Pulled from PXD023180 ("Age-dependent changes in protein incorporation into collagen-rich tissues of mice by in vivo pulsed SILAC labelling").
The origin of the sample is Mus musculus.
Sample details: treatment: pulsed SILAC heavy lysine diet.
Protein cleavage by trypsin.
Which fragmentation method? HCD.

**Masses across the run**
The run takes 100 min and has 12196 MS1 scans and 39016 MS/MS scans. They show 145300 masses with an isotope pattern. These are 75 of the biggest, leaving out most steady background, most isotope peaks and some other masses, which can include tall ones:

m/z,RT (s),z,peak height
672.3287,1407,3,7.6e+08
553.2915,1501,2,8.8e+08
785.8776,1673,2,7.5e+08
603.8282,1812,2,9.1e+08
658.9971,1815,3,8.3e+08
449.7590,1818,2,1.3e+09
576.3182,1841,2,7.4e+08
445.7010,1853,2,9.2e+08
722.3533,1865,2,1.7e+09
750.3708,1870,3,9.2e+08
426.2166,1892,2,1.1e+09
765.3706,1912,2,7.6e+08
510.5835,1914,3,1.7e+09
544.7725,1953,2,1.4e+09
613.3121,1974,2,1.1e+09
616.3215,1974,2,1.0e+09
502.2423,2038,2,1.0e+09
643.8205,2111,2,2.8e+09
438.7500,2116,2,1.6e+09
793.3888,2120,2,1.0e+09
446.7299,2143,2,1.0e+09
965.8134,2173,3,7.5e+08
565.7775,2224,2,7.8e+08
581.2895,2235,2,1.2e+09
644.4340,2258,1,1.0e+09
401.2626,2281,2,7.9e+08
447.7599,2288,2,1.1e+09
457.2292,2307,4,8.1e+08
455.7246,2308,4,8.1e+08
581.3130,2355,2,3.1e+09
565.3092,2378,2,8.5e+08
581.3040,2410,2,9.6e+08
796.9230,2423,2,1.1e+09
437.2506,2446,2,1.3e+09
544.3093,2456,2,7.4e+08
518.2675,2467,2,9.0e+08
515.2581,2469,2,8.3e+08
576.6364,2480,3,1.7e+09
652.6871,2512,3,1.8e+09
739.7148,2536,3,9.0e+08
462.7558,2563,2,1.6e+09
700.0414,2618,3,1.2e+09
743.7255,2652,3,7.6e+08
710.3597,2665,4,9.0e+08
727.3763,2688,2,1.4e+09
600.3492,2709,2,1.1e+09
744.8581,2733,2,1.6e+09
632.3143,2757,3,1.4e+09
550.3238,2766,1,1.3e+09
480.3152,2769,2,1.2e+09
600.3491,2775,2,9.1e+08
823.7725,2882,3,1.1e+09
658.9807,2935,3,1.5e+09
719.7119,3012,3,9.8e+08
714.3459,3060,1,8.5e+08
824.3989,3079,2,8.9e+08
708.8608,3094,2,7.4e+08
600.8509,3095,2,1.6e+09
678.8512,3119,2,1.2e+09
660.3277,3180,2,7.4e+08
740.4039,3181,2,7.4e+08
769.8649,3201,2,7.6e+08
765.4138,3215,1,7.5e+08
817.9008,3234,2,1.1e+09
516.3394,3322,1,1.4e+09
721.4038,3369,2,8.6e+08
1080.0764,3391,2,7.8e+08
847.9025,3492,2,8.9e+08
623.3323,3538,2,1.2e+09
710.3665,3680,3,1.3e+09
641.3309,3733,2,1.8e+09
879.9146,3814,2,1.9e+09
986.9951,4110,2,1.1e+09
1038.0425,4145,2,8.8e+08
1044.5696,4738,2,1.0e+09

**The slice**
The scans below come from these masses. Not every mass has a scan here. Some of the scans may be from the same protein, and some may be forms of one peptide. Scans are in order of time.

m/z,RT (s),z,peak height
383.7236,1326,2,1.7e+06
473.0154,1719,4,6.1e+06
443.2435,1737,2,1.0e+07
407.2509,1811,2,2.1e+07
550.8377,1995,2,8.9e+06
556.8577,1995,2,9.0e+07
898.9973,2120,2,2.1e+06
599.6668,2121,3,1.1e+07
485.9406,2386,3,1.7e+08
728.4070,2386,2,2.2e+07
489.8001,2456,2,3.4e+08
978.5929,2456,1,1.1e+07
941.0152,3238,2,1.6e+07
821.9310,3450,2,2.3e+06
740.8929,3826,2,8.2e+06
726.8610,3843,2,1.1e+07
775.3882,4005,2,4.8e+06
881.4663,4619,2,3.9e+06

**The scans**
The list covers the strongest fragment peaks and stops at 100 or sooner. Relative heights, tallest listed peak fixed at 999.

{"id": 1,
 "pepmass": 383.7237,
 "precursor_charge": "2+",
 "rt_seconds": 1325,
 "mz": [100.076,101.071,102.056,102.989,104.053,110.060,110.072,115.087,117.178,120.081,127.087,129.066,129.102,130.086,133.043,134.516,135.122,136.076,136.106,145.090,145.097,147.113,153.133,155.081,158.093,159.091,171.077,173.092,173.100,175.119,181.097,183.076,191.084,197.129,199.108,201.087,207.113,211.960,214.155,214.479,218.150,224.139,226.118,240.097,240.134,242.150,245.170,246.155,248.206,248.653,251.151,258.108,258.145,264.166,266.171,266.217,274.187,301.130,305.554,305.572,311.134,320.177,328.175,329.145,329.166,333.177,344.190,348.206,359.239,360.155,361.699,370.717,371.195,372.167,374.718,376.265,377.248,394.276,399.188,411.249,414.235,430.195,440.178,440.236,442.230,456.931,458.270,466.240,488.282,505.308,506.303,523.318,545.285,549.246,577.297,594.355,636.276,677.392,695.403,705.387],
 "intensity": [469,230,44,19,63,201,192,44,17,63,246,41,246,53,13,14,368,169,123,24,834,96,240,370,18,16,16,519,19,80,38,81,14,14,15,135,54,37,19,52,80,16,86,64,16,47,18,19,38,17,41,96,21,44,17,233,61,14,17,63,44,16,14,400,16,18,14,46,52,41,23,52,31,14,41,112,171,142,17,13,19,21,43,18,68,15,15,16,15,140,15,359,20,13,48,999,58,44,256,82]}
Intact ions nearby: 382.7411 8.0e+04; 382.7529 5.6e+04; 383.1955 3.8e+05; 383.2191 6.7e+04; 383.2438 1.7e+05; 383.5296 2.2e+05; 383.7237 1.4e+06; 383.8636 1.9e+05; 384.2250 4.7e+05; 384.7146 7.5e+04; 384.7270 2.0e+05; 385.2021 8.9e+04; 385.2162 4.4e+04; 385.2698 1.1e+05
Matched peaks: y1 +K(+6) (153.133), y2 +L (266.217), y3 +Q (394.276), y4 +E (523.318), y5 +A (594.355), y6 +T (695.403), y6++ (348.206), b2 +AT (173.092), y1-H2O (135.122), y1-NH3 (136.106), y2-H2O (248.206), y3-H2O (376.265), y3-NH3 (377.248), y4-H2O (505.308), y6-H2O (677.392), b2-H2O (155.081), b3-H2O (226.118), a2 (145.097), precursor-H2O++ (374.718), int(AE-H2O) (183.076), int(AE) (201.087), int(QL-CO) (214.155), int(EQ-H2O) (240.097), int(QL) (242.150), int(EQ) (258.108), int(AEQ-H2O) (311.134), int(AEQ) (329.145), int(EQL) (371.195), int(TAEQ) (430.195), int(AEQL) (442.230), imm Q (101.071), imm E (102.056)
Hits:
- ATAEQLK(+6) [0.99]
Protein: Albumin (Alb, P07724)

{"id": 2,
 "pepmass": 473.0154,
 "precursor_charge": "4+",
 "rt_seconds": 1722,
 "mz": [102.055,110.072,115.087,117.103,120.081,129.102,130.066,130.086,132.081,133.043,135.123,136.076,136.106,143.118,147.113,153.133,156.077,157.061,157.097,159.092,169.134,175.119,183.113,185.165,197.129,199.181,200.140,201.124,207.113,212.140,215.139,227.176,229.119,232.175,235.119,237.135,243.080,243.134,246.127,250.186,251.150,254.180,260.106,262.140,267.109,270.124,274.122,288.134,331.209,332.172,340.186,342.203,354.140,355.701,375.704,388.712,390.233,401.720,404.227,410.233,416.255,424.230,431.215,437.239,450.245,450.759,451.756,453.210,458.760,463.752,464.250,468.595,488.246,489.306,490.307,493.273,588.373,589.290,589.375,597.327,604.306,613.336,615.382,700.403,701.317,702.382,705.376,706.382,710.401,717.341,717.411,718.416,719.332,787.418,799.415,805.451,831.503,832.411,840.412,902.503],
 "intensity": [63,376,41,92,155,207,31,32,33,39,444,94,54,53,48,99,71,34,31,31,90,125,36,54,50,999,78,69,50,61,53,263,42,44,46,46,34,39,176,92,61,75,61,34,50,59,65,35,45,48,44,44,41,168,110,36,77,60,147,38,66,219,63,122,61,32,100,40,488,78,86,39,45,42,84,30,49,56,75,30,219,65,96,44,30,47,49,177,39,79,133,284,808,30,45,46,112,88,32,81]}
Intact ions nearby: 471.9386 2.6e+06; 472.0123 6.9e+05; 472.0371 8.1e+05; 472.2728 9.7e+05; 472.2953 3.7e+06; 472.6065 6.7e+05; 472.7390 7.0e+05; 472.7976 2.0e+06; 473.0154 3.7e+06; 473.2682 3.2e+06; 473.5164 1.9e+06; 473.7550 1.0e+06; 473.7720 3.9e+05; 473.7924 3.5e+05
Matched peaks: y1 +K(+6) (153.133), y2 +T (254.180), y4 +HV (490.307), y6 +SE (706.382), y7 +V (805.451), y8 +P (902.503), y8++ (451.756), y12++ (702.382), y12+++ (468.595), y15+++ +C(cam)LL (597.327), b2 +VC(cam) (260.106), y1-H2O (135.123), y1-NH3 (136.106), y9-H2O++ (493.273), imm E (102.055), imm H (110.072), imm C(cam) (133.043)
Hits:
- VC(cam)LLHEK(+6)TPVSEHVTK(+6) [0.95]
Protein: Albumin (Alb, P07724)

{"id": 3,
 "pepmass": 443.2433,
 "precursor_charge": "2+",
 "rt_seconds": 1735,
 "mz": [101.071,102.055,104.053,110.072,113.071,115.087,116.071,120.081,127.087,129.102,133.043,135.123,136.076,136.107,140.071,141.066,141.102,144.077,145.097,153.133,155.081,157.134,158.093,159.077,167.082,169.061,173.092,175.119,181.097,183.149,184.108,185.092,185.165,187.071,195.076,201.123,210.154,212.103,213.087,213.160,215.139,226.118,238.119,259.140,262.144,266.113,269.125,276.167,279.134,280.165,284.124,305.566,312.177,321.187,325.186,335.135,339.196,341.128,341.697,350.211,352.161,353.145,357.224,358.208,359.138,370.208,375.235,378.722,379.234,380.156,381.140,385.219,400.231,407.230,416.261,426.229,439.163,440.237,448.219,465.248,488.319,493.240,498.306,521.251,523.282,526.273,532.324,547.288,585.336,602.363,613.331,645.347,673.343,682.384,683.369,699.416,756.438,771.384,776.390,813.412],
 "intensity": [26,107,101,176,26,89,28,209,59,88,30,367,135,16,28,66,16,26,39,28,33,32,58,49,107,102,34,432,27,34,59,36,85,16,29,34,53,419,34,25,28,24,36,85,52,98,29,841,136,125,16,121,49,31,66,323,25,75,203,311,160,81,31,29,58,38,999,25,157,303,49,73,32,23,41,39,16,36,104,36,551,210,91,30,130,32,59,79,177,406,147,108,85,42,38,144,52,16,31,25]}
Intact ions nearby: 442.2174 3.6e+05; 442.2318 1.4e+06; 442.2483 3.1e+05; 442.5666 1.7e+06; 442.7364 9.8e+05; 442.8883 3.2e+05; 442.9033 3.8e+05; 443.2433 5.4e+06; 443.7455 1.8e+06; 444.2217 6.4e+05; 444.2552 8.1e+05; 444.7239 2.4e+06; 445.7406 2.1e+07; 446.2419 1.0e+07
Matched peaks: y1 +R (175.119), y2 +T (276.167), y3 +V (375.235), y4 +L (488.319), y5 +N (602.363), y6 +P (699.416), y6++ (350.211), y7 +G (756.438), y7++ (378.722), b2 +EG (187.071), b3 +P (284.124), y1-NH3 (158.093), y2-NH3 (259.140), y3-H2O (357.224), y3-NH3 (358.208), y5-NH3 (585.336), y6-NH3 (682.384), y6-NH3++ (341.697), y7-NH3++ (370.208), b2-H2O (169.061), b3-H2O (266.113), b4-H2O (380.156), b4-NH3 (381.140), b5-H2O (493.240), a1 (102.055), a2 (159.077), int(GP-CO) (127.087), int(GP) (155.081), int(PN-CO) (184.108), int(LV-CO) (185.165), int(VT) (201.123), int(PN) (212.103), int(LV) (213.160), int(GPN) (269.125), int(PNL) (325.186)
Hits:
- EGPNLVTR [0.99]
Protein: Albumin (Alb, P07724)

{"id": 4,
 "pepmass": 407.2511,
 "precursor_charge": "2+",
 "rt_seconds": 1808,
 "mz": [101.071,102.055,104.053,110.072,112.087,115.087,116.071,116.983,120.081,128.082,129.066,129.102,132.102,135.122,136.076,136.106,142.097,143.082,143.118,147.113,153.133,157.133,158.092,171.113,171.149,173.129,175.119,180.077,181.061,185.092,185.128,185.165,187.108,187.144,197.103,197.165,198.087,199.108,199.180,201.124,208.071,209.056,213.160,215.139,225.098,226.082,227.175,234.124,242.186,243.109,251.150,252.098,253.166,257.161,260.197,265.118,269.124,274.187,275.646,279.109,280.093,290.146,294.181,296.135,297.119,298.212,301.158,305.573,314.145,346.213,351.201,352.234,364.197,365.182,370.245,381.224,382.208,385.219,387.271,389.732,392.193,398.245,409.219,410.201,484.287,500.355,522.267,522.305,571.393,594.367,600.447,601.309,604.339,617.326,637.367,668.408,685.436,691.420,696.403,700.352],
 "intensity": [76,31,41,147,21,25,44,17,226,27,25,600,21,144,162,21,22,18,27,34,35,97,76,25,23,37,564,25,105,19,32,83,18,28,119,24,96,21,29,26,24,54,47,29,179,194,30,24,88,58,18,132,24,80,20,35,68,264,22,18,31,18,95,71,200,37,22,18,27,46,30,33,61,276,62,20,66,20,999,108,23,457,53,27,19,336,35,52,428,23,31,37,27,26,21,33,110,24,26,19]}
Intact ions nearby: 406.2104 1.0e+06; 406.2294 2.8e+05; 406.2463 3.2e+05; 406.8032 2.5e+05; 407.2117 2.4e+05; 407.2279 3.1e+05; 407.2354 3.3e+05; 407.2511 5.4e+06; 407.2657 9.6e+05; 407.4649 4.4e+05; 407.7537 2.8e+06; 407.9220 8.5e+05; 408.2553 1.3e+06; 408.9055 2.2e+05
Matched peaks: y1 +R (175.119), y2 +V (274.187), y3 +L (387.271), y4 +I (500.355), y5 +A (571.393), y6 +N (685.436), b2 +QN (243.109), b3 +A (314.145), y1-NH3 (158.092), y2-NH3 (257.161), y3-NH3 (370.245), y6-NH3 (668.408), b2-H2O (225.098), b2-NH3 (226.082), b3-H2O (296.135), b3-NH3 (297.119), b4-H2O (409.219), b4-NH3 (410.201), b5-H2O (522.305), a1 (101.071), precursor-H2O++ (398.245), int(AI-CO) (157.133), int(AI) (185.128), int(LV-CO) (185.165), int(IL-CO) (199.180), int(LV) (213.160), int(IL) (227.175), int(AIL) (298.212), imm R-NH3 (112.087)
Hits:
- QNAILVR [0.45]
- QNALIVR [0.45]
- QNALLVR [0.10]
I/L variants: identical fragment masses.
Protein: Albumin (Alb, P07724)

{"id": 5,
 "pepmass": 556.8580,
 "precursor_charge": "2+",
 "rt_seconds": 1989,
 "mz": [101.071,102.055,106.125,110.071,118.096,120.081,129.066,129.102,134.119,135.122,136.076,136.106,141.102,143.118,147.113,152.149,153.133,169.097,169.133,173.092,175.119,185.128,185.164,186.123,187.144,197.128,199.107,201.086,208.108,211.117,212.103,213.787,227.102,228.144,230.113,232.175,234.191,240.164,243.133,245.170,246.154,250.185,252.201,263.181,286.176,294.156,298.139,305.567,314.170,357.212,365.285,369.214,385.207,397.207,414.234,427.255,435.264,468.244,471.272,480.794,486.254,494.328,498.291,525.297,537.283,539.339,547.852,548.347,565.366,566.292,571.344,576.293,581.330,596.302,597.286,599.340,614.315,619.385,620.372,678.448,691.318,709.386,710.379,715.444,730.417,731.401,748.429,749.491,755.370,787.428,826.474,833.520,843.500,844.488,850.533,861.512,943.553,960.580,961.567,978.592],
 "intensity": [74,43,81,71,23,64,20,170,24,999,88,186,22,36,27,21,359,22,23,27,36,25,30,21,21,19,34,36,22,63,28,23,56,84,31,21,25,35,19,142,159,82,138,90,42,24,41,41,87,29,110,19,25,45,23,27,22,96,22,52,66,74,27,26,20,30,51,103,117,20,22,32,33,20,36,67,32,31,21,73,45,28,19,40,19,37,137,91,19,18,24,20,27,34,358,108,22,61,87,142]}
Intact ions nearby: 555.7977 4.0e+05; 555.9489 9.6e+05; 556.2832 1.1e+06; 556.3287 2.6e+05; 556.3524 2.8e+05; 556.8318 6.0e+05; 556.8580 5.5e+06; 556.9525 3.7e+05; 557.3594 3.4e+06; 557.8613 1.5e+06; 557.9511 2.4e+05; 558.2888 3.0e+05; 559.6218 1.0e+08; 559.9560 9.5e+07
Matched peaks: y1 +K(+6) (153.133), y2 +V (252.201), y3 +L (365.285), y4 +E (494.328), y5 +A (565.366), y6 +L (678.448), y7 +A (749.491), y8 +T (850.533), y9 +Q (978.592), b2 +K(+6)Q (263.181), b4 +TA (435.264), b5 +L (548.347), b6 +A (619.385), b7 +E (748.429), b8 +L (861.512), b9 +V (960.580), b9++ (480.794), y1-H2O (135.122), y1-NH3 (136.106), y2-H2O (234.191), y9-NH3 (961.567), b2-H2O (245.170), b2-NH3 (246.154), b7-H2O (730.417), b7-NH3 (731.401), b8-H2O (843.500), b8-NH3 (844.488), b9-NH3 (943.553), a8 (833.520), precursor-H2O++ (547.852), int(TA) (173.092), int(AL) (185.128), int(AE) (201.086), int(QT-H2O) (212.103), int(QT) (230.113), int(EL) (243.133), int(TAL) (286.176), int(LAE) (314.170), int(TALA) (357.212), int(ALAE) (385.207), int(QTAL) (414.234), int(LAEL) (427.255), imm Q (101.071), imm E (102.055)
Hits:
- K(+6)QTALAELVK(+6) [0.99]
Protein: Albumin (Alb, P07724)

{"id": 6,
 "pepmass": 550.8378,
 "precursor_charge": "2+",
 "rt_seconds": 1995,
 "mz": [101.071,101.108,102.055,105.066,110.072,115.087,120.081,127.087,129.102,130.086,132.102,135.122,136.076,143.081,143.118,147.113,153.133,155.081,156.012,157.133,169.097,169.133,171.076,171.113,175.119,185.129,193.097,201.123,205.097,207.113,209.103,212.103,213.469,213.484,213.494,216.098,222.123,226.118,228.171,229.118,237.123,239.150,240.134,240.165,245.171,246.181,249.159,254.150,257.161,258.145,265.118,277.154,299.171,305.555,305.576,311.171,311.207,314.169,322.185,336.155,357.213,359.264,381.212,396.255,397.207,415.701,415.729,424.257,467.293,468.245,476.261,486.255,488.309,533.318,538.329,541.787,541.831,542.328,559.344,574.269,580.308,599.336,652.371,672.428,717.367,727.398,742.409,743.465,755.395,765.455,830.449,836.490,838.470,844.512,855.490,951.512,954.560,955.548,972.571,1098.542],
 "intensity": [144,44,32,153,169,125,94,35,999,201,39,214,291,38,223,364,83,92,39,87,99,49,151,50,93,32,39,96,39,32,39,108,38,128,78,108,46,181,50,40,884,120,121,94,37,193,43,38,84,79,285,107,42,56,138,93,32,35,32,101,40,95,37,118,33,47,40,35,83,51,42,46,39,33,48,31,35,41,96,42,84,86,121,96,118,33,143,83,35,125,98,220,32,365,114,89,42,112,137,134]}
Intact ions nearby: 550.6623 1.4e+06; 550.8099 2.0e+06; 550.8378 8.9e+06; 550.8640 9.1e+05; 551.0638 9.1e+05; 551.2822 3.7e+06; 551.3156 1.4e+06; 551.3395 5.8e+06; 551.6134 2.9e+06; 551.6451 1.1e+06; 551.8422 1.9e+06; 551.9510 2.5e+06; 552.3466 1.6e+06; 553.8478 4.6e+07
Matched peaks: y1 +K (147.113), y2 +V (246.181), y3 +L (359.264), y4 +E (488.309), y5 +A (559.344), y6 +L (672.428), y7 +A (743.465), y8 +T (844.512), y9 +Q (972.571), b2 +KQ (257.161), b5 +TAL (542.328), b7 +AE (742.409), b8 +L (855.490), b9 +V (954.560), y1-H2O (129.102), y1-NH3 (130.086), y2-H2O (228.171), y9-NH3 (955.548), b2-H2O (239.150), b2-NH3 (240.134), b8-NH3 (838.470), a1 (101.108), precursor-H2O++ (541.831), int(LAE) (314.169), int(TALA) (357.213), imm Q (101.071), imm E (102.055)
Hits:
- KQTALAELVK [0.99]
Protein: Albumin (Alb, P07724)

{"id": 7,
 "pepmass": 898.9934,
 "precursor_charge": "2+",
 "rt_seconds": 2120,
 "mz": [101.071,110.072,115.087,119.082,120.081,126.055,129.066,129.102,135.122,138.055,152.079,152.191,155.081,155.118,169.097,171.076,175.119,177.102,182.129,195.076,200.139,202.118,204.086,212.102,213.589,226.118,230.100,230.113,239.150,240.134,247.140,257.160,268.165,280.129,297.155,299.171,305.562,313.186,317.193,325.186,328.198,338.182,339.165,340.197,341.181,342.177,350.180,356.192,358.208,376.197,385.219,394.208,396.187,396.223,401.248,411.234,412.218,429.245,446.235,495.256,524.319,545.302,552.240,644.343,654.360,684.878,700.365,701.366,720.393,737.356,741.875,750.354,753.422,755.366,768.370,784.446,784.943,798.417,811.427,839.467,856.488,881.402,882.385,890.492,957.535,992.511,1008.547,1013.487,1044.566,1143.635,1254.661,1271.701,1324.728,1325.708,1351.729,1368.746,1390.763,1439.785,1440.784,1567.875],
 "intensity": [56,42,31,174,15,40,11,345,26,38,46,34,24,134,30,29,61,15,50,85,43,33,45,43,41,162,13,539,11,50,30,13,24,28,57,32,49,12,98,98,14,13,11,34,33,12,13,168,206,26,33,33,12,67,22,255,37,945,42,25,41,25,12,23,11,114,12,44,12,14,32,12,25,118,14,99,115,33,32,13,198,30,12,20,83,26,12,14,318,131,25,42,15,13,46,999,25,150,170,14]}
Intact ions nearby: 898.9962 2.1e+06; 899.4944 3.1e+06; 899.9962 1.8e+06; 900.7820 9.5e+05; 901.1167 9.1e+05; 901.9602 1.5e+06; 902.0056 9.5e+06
Matched peaks: y1 +R (175.119), y3 +AA (317.193), y4 +E (446.235), y5 +V (545.302), y8 +PTL (856.488), y9 +T (957.535), y10 +S (1044.566), y11 +V (1143.635), y12 +Q (1271.701), y13 +P (1368.746), y13++ (684.878), y14 +A (1439.785), y14++ (720.393), y15 +K (1567.875), y15++ (784.446), b2 +TQ (230.113), b3 +K (358.208), b4 +A (429.245), b6 +PQ (654.360), b7 +V (753.422), y8-NH3 (839.467), y12-NH3 (1254.661), y13-NH3 (1351.729), b2-H2O (212.102), b3-H2O (340.197), b3-NH3 (341.181), b4-H2O (411.234), b4-NH3 (412.218), a2 (202.118), a4 (401.248), int(AP) (169.097), int(KA) (200.139), int(PQ) (226.118), int(QK) (257.160), int(APQ) (297.155), int(PQV) (325.186), int(QKA) (328.198), int(APQV) (396.223), imm Q (101.071), y15++ isotope (784.943), y14 isotope (1440.784)
Hits:
- TQKAPQVSTPTLVEAAR [0.99]
Protein: Albumin (Alb, P07724)

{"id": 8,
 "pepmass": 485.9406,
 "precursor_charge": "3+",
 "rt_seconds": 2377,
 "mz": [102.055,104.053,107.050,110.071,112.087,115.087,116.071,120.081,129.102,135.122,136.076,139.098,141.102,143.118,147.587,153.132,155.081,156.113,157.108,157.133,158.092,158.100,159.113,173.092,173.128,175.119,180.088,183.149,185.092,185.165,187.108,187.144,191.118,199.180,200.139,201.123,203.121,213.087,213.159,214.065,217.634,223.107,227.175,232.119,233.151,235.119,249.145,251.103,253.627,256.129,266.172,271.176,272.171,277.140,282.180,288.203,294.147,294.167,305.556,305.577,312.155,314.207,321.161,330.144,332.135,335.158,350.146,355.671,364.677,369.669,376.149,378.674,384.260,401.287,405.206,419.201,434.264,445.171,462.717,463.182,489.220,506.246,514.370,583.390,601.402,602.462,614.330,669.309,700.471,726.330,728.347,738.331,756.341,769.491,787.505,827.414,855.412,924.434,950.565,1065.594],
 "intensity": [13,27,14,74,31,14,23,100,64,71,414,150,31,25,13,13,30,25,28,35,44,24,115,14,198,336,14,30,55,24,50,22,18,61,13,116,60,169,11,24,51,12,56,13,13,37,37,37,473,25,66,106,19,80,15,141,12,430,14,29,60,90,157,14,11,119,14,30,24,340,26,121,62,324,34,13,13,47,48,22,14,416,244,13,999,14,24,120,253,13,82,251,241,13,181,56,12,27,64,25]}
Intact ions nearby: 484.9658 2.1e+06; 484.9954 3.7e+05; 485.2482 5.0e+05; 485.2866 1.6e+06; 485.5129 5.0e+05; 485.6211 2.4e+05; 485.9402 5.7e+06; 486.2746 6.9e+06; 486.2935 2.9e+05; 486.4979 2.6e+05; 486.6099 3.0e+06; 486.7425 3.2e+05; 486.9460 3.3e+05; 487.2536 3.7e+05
Matched peaks: y1 +R (175.119), y2 +L (288.203), y3 +L (401.287), y4 +L (514.370), y5 +S (601.402), y6 +V (700.471), y7 +S (787.505), y8 +Y (950.565), y9 +D (1065.594), b2 +RH (294.167), b2++ (147.587), b4 +PD (506.246), b4++ (253.627), b5 +Y (669.309), b5++ (335.158), b6 +S (756.341), b6++ (378.674), b7 +V (855.412), y1-H2O (157.108), y1-NH3 (158.092), y2-NH3 (271.176), y3-NH3 (384.260), y5-H2O (583.390), y7-H2O (769.491), b2-NH3 (277.140), b3-H2O++ (187.108), b4-NH3 (489.220), b6-H2O (738.331), b6-H2O++ (369.669), b7-H2O++ (419.201), b8-H2O (924.434), b8-H2O++ (462.717), a2 (266.172), a6 (728.347), a7 (827.414), int(SL-CO) (173.128), int(PD-CO) (185.092), int(LL-CO) (199.180), int(SL) (201.123), int(PD) (213.087), int(YS-CO) (223.107), int(LL) (227.175), int(HP) (235.119), int(YS) (251.103), int(SLL) (314.207), int(HPD) (350.146), int(PDY) (376.149), int(PDYS) (463.182), imm H (110.071), imm R-NH3 (112.087), imm Y (136.076)
Hits:
- RHPDYSVSLLLR [0.99]
Protein: Albumin (Alb, P07724)

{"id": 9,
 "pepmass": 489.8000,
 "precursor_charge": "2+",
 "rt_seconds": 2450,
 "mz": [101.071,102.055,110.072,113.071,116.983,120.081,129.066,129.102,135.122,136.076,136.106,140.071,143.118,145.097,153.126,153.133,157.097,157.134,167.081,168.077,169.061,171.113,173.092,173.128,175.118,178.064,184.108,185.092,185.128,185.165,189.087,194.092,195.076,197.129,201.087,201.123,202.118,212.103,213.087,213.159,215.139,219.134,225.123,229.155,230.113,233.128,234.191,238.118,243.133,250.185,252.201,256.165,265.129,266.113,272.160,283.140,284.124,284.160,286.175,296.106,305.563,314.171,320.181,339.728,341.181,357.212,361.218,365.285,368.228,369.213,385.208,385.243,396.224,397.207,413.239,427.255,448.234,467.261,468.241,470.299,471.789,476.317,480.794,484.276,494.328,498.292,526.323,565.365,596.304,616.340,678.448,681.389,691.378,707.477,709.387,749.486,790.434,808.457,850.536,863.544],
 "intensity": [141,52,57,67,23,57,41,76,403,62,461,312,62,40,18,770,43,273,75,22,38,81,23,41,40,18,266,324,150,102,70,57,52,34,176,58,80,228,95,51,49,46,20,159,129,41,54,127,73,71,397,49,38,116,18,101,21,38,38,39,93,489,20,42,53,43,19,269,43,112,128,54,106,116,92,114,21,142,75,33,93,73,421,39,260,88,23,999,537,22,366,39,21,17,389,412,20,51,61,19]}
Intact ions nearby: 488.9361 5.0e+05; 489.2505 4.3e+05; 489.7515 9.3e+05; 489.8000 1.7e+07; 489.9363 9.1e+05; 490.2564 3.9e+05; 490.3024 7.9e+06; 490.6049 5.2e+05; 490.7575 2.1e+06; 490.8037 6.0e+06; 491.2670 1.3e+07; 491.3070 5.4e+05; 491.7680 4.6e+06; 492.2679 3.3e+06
Relative to scan 5, the neutral mass is about 134.12 Da lighter. The peaks in common include that scan's y1, y2, y3, y4, y5, y6, y7 and y8.
Matched peaks: y1 +K(+6) (153.133), y2 +V (252.201), y3 +L (365.285), y4 +E (494.328), y5 +A (565.365), y6 +L (678.448), y6++ (339.728), y7 +A (749.486), y8 +T (850.536), b2 +QT (230.113), y1-H2O (135.122), y1-NH3 (136.106), y2-H2O (234.191), y4-H2O (476.317), b2-H2O (212.103), b2-NH3 (213.087), b3-H2O (283.140), b3-NH3 (284.124), b4-H2O (396.224), b4-NH3 (397.207), b5-H2O (467.261), b5-NH3 (468.241), b6-H2O (596.304), b7-H2O (709.387), b8-H2O (808.457), a1 (101.071), a2 (202.118), precursor-H2O++ (480.794), int(TA-CO) (145.097), int(AL-CO) (157.134), int(TA) (173.092), int(AL) (185.128), int(LV-CO) (185.165), int(AE) (201.087), int(LV) (213.159), int(EL-CO) (215.139), int(EL-H2O) (225.123), int(EL) (243.133), int(ALA) (256.165), int(TAL) (286.175), int(LAE) (314.171), int(TALA) (357.212), int(ALAE) (385.208), int(AELV) (413.239), int(LAEL) (427.255), imm E (102.055)
Hits:
- QTALAELVK(+6) [0.99]
Protein: Albumin (Alb, P07724)

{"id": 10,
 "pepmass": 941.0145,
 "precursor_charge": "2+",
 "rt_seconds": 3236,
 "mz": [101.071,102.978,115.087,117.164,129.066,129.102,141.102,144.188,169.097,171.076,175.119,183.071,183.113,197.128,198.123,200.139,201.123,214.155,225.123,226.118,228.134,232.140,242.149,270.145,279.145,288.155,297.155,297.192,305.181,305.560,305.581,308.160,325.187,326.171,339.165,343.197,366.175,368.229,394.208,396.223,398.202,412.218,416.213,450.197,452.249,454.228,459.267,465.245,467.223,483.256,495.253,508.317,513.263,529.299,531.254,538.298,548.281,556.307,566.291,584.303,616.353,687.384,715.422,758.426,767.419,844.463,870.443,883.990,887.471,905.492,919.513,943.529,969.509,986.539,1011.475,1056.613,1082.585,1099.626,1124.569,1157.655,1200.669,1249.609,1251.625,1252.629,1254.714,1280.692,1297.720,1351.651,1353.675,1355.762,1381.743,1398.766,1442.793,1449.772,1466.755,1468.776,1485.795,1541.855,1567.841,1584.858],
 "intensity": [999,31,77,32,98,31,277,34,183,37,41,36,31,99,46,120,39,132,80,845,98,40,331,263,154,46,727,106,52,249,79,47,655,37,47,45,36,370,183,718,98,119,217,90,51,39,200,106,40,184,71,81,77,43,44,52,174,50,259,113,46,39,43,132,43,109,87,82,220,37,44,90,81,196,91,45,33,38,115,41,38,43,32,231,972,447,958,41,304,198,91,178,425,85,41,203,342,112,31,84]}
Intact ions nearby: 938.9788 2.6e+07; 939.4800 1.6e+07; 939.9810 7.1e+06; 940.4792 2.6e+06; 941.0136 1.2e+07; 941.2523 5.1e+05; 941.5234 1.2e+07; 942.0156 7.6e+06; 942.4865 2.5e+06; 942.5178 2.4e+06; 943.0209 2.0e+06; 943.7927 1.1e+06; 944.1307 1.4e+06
Matched peaks: y1 +R (175.119), y2 +G (232.140), y4 +NL (459.267), y5 +R(cit) (616.353), y6 +A (687.384), y7 +A (758.426), y8 +E (887.471), y9 +V (986.539), y10 +L (1099.626), y11 +T (1200.669), y12 +P (1297.720), y13 +T (1398.766), y14 +S (1485.795), y15 +V (1584.858), y17++ +PQ (905.492), b2 +AP (169.097), b3 +Q (297.155), b4 +V (396.223), b5 +S (483.256), b6 +T (584.303), y8-NH3 (870.443), y9-NH3 (969.509), y10-NH3 (1082.585), y12-NH3 (1280.692), y13-NH3 (1381.743), y14-NH3 (1468.776), y15-NH3 (1567.841), b3-H2O (279.145), b5-H2O (465.245), b6-H2O (566.291), a2 (141.102), a4 (368.229), a6 (556.307), int(VST-H2O) (270.145), int(VST) (288.155), int(PQV) (325.187), int(PQVS) (412.218), int(QVST) (416.213), int(PQVST) (513.263), imm Q (101.071)
Hits:
- APQVSTPTLVEAAR(cit)NLGR [0.90]
Protein: Albumin (Alb, P07724)

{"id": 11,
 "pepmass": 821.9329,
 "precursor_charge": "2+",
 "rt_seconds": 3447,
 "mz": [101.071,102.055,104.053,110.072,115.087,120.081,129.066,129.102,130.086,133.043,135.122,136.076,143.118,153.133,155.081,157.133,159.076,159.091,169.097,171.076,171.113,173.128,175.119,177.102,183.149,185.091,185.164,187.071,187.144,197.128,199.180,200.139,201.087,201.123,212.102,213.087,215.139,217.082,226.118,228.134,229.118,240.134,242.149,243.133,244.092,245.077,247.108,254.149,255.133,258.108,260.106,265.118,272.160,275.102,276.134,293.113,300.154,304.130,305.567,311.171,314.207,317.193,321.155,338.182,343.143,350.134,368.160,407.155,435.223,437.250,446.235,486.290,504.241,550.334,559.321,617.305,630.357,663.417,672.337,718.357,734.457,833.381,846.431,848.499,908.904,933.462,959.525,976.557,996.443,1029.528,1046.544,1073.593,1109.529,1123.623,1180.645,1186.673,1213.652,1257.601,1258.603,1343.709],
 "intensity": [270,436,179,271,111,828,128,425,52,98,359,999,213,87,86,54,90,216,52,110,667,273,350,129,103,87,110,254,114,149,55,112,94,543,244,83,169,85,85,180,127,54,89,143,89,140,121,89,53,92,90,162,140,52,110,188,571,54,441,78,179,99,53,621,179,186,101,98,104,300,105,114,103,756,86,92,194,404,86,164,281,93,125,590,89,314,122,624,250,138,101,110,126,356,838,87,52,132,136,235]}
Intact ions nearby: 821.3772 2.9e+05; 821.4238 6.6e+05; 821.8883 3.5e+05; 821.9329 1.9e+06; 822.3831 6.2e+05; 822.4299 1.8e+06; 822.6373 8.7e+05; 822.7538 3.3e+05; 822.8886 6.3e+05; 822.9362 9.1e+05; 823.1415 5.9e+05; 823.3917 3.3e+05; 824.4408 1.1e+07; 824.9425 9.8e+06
Matched peaks: y2 +RY (338.182), y3 +V (437.250), y4 +L (550.334), y5 +I (663.417), y6 +A (734.457), y7 +N (848.499), y8 +Q (976.557), y9 +F (1123.623), y10 +G (1180.645), y11 +Y (1343.709), b2 +LG (171.113), b3 +E (300.154), y2-NH3 (321.155), y8-NH3 (959.525), a2 (143.118), a3 (272.160), int(GE-CO) (159.076), int(GE) (187.071), int(EY-CO) (265.118), int(EY-H2O) (275.102), int(FQ) (276.134), int(EY) (293.113), int(GEY) (350.134), int(YGF) (368.160), int(GEYG) (407.155), imm Q (101.071), imm E (102.055), imm F (120.081), imm Y (136.076)
Hits:
- LGEYGFQNAILVRY [0.50]
- LGEYGFQNALIVRY [0.50]
I/L variants: identical fragment masses.
Protein: Albumin (Alb, P07724)

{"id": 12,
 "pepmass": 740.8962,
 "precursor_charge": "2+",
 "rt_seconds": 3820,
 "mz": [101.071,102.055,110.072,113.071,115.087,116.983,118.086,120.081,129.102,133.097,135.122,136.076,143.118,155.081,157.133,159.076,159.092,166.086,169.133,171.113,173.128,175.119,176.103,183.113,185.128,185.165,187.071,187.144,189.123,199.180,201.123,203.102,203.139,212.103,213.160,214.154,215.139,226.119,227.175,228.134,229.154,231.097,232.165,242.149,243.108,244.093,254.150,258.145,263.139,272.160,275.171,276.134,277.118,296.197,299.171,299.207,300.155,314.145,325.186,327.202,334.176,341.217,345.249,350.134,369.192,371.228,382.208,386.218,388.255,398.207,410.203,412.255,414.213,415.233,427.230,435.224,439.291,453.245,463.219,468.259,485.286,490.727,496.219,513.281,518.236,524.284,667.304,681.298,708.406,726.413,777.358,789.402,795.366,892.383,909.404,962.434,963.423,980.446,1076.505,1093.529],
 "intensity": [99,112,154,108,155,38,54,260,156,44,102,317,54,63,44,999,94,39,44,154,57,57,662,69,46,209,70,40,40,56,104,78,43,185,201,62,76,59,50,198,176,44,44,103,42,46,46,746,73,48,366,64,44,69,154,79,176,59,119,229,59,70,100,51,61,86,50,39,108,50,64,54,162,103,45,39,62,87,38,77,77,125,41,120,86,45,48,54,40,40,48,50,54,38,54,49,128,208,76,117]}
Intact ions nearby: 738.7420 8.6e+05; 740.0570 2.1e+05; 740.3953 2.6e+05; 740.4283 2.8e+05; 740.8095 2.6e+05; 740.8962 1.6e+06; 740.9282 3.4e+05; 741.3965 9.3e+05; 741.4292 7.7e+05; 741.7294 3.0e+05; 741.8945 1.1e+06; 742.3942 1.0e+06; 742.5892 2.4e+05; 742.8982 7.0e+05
Matched peaks: y1 +R(cit) (176.103), y2 +V (275.171), y3 +L (388.255), b2 +LG (171.113), b3 +E (300.155), b4 +Y (463.219), b6 +GF (667.304), b7 +Q (795.366), b8 +N (909.404), b9 +A (980.446), b10 +I (1093.529), y1-NH3 (159.076), y2-NH3 (258.145), y3-NH3 (371.228), b7-H2O (777.358), b8-NH3 (892.383), b9-H2O (962.434), b9-NH3 (963.423), b10-NH3 (1076.505), a2 (143.118), a3 (272.160), a4 (435.224), int(AI-CO) (157.133), int(AI) (185.128), int(LV-CO) (185.165), int(GE) (187.071), int(IL-CO) (199.180), int(LV) (213.160), int(IL) (227.175), int(QN) (243.108), int(FQ) (276.134), int(NAI) (299.171), int(QNA) (314.145), int(GEY) (350.134), int(NAIL) (412.255), int(QNAI) (427.230), int(YGFQ) (496.219), imm Q (101.071), imm E (102.055), imm F (120.081), imm Y (136.076)
Hits:
- LGEYGFQNAILVR(cit) [0.45]
- LGEYGFQNALIVR(cit) [0.45]
I/L variants: identical fragment masses.
Protein: Albumin (Alb, P07724)

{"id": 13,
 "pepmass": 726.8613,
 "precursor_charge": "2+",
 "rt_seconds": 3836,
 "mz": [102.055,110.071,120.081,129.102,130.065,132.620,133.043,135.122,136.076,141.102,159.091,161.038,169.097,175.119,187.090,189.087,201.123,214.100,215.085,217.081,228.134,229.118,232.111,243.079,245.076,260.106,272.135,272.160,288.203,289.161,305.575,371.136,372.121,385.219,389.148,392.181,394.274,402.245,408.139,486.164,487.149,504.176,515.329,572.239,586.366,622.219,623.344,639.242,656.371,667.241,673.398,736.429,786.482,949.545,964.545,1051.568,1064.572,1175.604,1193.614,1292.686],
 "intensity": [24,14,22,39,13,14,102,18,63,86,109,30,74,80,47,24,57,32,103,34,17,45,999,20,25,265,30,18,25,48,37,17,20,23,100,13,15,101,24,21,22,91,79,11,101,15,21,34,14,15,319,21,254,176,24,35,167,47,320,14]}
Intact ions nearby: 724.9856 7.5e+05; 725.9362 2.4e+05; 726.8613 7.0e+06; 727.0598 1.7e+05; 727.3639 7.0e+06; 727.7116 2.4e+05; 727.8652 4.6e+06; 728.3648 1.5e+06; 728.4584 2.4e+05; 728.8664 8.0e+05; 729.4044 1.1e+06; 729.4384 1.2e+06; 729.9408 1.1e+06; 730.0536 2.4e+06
Matched peaks: y1 +R (175.119), y2 +N (289.161), y3 +L (402.245), y4 +I (515.329), y5 +A (586.366), y6 +S (673.398), y7 +L (786.482), y8 +Y (949.545), y9 +D (1064.572), y10 +E (1193.614), y11 +V (1292.686), b2 +C(cam)V (260.106), b3 +E (389.148), b4 +D (504.176), b5 +Y (667.241), y2-NH3 (272.135), y3-NH3 (385.219), y6-NH3 (656.371), y10-H2O (1175.604), b3-H2O (371.136), b4-H2O (486.164), a1 (133.043), a2 (232.111), a5 (639.242), int(LS) (201.123), int(ED-CO) (217.081), int(LN) (228.134), int(VE) (229.118), int(ED) (245.076), int(LSA) (272.160), int(DYL) (392.181), int(EDY) (408.139), imm E (102.055), imm Y (136.076)
Hits:
- C(cam)VEDYLSAILNR [0.99]
Protein: Albumin (Alb, P07724)

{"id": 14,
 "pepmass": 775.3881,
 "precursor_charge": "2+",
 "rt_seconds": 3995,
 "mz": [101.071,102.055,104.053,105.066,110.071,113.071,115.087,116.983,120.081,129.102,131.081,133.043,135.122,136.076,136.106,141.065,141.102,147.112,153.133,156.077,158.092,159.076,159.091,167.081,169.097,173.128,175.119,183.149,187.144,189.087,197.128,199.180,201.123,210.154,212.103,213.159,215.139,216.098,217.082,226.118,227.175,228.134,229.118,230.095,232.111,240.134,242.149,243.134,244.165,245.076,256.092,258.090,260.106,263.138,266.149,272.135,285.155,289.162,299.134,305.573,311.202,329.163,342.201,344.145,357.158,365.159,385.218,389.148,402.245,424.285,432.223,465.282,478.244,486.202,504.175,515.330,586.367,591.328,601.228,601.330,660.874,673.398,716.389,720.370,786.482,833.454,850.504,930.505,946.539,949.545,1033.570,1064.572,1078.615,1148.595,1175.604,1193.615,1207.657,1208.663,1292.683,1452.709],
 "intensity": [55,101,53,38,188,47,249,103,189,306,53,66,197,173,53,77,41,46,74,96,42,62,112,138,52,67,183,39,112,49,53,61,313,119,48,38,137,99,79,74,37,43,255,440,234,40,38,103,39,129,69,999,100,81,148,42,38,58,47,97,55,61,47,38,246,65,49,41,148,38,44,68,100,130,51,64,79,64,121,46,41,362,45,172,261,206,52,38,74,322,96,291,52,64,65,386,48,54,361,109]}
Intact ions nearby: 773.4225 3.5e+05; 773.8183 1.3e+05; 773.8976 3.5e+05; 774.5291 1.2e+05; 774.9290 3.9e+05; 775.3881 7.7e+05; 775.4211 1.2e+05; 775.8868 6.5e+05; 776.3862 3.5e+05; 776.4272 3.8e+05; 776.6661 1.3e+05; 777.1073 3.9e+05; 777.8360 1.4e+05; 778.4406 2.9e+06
Against scan 13, this peptide measures about 97.05 Da heavier. The peaks in common include scan 13's y4, y5, y6, y7, y8, y9, y10 and y11. Shifted by that mass: that scan's b2 to 357.158 (b3 here), b3 to 486.202 (b4 here), b4 to 601.228 (b5 here).
Matched peaks: y1 +R (175.119), y2 +N (289.162), y3 +L (402.245), y4 +I (515.330), y5 +A (586.367), y6 +S (673.398), y7 +L (786.482), y8 +Y (949.545), y9 +D (1064.572), y10 +E (1193.615), y11 +V (1292.683), y12 +C(cam) (1452.709), b2 +PC(cam) (258.090), b3 +V (357.158), b4 +E (486.202), b5 +D (601.228), y1-NH3 (158.092), y2-NH3 (272.135), y3-NH3 (385.218), y10-H2O (1175.604), a2 (230.095), a3 (329.163), int(SA-CO) (131.081), int(SA-H2O) (141.065), int(SA) (159.076), int(LS-CO) (173.128), int(IL-CO) (199.180), int(LS) (201.123), int(ED-CO) (217.082), int(IL) (227.175), int(LN) (228.134), int(VE) (229.118), int(C(cam)V-CO) (232.111), int(ED) (245.076), int(C(cam)V) (260.106), int(VED) (344.145), int(C(cam)VE) (389.148), int(C(cam)VED) (504.175), imm E (102.055), imm C(cam) (133.043), imm Y (136.076)
Hits:
- PC(cam)VEDYLSAILNR [0.99]
Protein: Albumin (Alb, P07724)

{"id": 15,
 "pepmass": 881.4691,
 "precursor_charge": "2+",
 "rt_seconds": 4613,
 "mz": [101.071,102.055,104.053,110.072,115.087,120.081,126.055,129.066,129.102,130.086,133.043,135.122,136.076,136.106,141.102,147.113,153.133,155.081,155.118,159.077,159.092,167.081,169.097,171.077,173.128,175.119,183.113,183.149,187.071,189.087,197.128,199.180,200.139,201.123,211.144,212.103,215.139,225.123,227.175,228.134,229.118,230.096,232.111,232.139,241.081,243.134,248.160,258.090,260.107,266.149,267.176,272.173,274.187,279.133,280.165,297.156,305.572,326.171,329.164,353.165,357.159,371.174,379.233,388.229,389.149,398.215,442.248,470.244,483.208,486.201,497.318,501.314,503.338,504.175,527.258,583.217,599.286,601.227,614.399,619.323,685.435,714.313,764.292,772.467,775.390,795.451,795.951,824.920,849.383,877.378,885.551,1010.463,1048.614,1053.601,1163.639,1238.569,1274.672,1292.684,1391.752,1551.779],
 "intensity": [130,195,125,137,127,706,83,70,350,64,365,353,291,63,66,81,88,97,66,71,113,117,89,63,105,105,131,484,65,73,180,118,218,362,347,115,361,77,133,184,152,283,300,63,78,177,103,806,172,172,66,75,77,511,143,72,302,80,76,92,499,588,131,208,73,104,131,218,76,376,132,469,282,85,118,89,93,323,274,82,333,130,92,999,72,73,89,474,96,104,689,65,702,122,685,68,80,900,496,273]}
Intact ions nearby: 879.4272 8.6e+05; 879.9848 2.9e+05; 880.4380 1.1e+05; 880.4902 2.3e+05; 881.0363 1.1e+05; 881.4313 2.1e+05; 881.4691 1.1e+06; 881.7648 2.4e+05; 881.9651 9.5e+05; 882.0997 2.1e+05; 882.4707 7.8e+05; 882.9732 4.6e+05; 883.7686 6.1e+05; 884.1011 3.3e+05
Against scan 14, this peptide measures about 212.16 Da heavier. Shifted by that mass: that scan's b2 to 470.244 (b4 here), y2 to 501.314 (y4 here), y3 to 614.399 (y5 here), y6 to 885.551 (y8 here).
Matched peaks: y2 +RV (274.187), y3 +N (388.229), y4 +L (501.314), y5 +I (614.399), y6 +A (685.435), y7 +S (772.467), y8 +L (885.551), y9 +Y (1048.614), y10 +D (1163.639), y11 +E (1292.684), y12 +V (1391.752), y13 +C(cam) (1551.779), y14++ +P (824.920), b2 +LP (211.144), b3 +C(cam) (371.174), b4 +V (470.244), b5 +E (599.286), b6 +D (714.313), b7 +Y (877.378), y11-H2O (1274.672), b3-H2O (353.165), a2 (183.149), a4 (442.248), a7 (849.383), int(SA) (159.077), int(LS-CO) (173.128), int(LS-H2O) (183.113), int(IL-CO) (199.180), int(LN-CO) (200.139), int(LS) (201.123), int(IL) (227.175), int(LN) (228.134), int(VE) (229.118), int(PC(cam)-CO) (230.096), int(C(cam)V-CO) (232.111), int(PC(cam)) (258.090), int(C(cam)V) (260.107), int(PC(cam)V) (357.159), int(C(cam)VE) (389.149), int(PC(cam)VE) (486.201), int(ILNR) (497.318), int(C(cam)VED) (504.175), int(PC(cam)VED) (601.227), int(PC(cam)VEDY) (764.292), imm E (102.055), imm C(cam) (133.043), imm Y (136.076)
Hits:
- LPC(cam)VEDYLSAILNRV [0.90]
Protein: Albumin (Alb, P07724)

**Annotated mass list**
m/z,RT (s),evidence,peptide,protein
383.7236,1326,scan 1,ATAEQLK(+6),Alb
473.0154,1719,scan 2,VC(cam)LLHEK(+6)TPVSEHVTK(+6),Alb
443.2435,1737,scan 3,EGPNLVTR,Alb
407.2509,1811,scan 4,QNAILVR (I or L uncertain),Alb
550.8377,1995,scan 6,KQTALAELVK,Alb
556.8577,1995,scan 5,K(+6)QTALAELVK(+6),Alb
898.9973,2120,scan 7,TQKAPQVSTPTLVEAAR,Alb
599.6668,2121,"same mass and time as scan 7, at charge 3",TQKAPQVSTPTLVEAAR,Alb
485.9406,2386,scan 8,RHPDYSVSLLLR,Alb
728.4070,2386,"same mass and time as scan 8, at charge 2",RHPDYSVSLLLR,Alb
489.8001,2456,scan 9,QTALAELVK(+6),Alb
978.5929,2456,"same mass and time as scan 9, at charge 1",QTALAELVK(+6),Alb
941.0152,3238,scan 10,APQVSTPTLVEAAR(cit)NLGR,Alb
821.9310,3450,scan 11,LGEYGFQNAILVRY (I or L uncertain),Alb
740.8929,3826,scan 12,LGEYGFQNAILVR(cit) (I or L uncertain),Alb
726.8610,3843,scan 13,C(cam)VEDYLSAILNR,Alb
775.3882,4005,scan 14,PC(cam)VEDYLSAILNR,Alb
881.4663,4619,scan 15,LPC(cam)VEDYLSAILNRV,Alb

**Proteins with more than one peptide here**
- Scans 1, 2, 3, 4, 5, 6, 7, 8, 9, 10, 11, 12, 13, 14 and 15: 14 peptides of Albumin (Alb, P07724). These scans cover residues 361-372, 422-456, 470-499, 549-558, 563-569 and 595-602 of its 608 residues.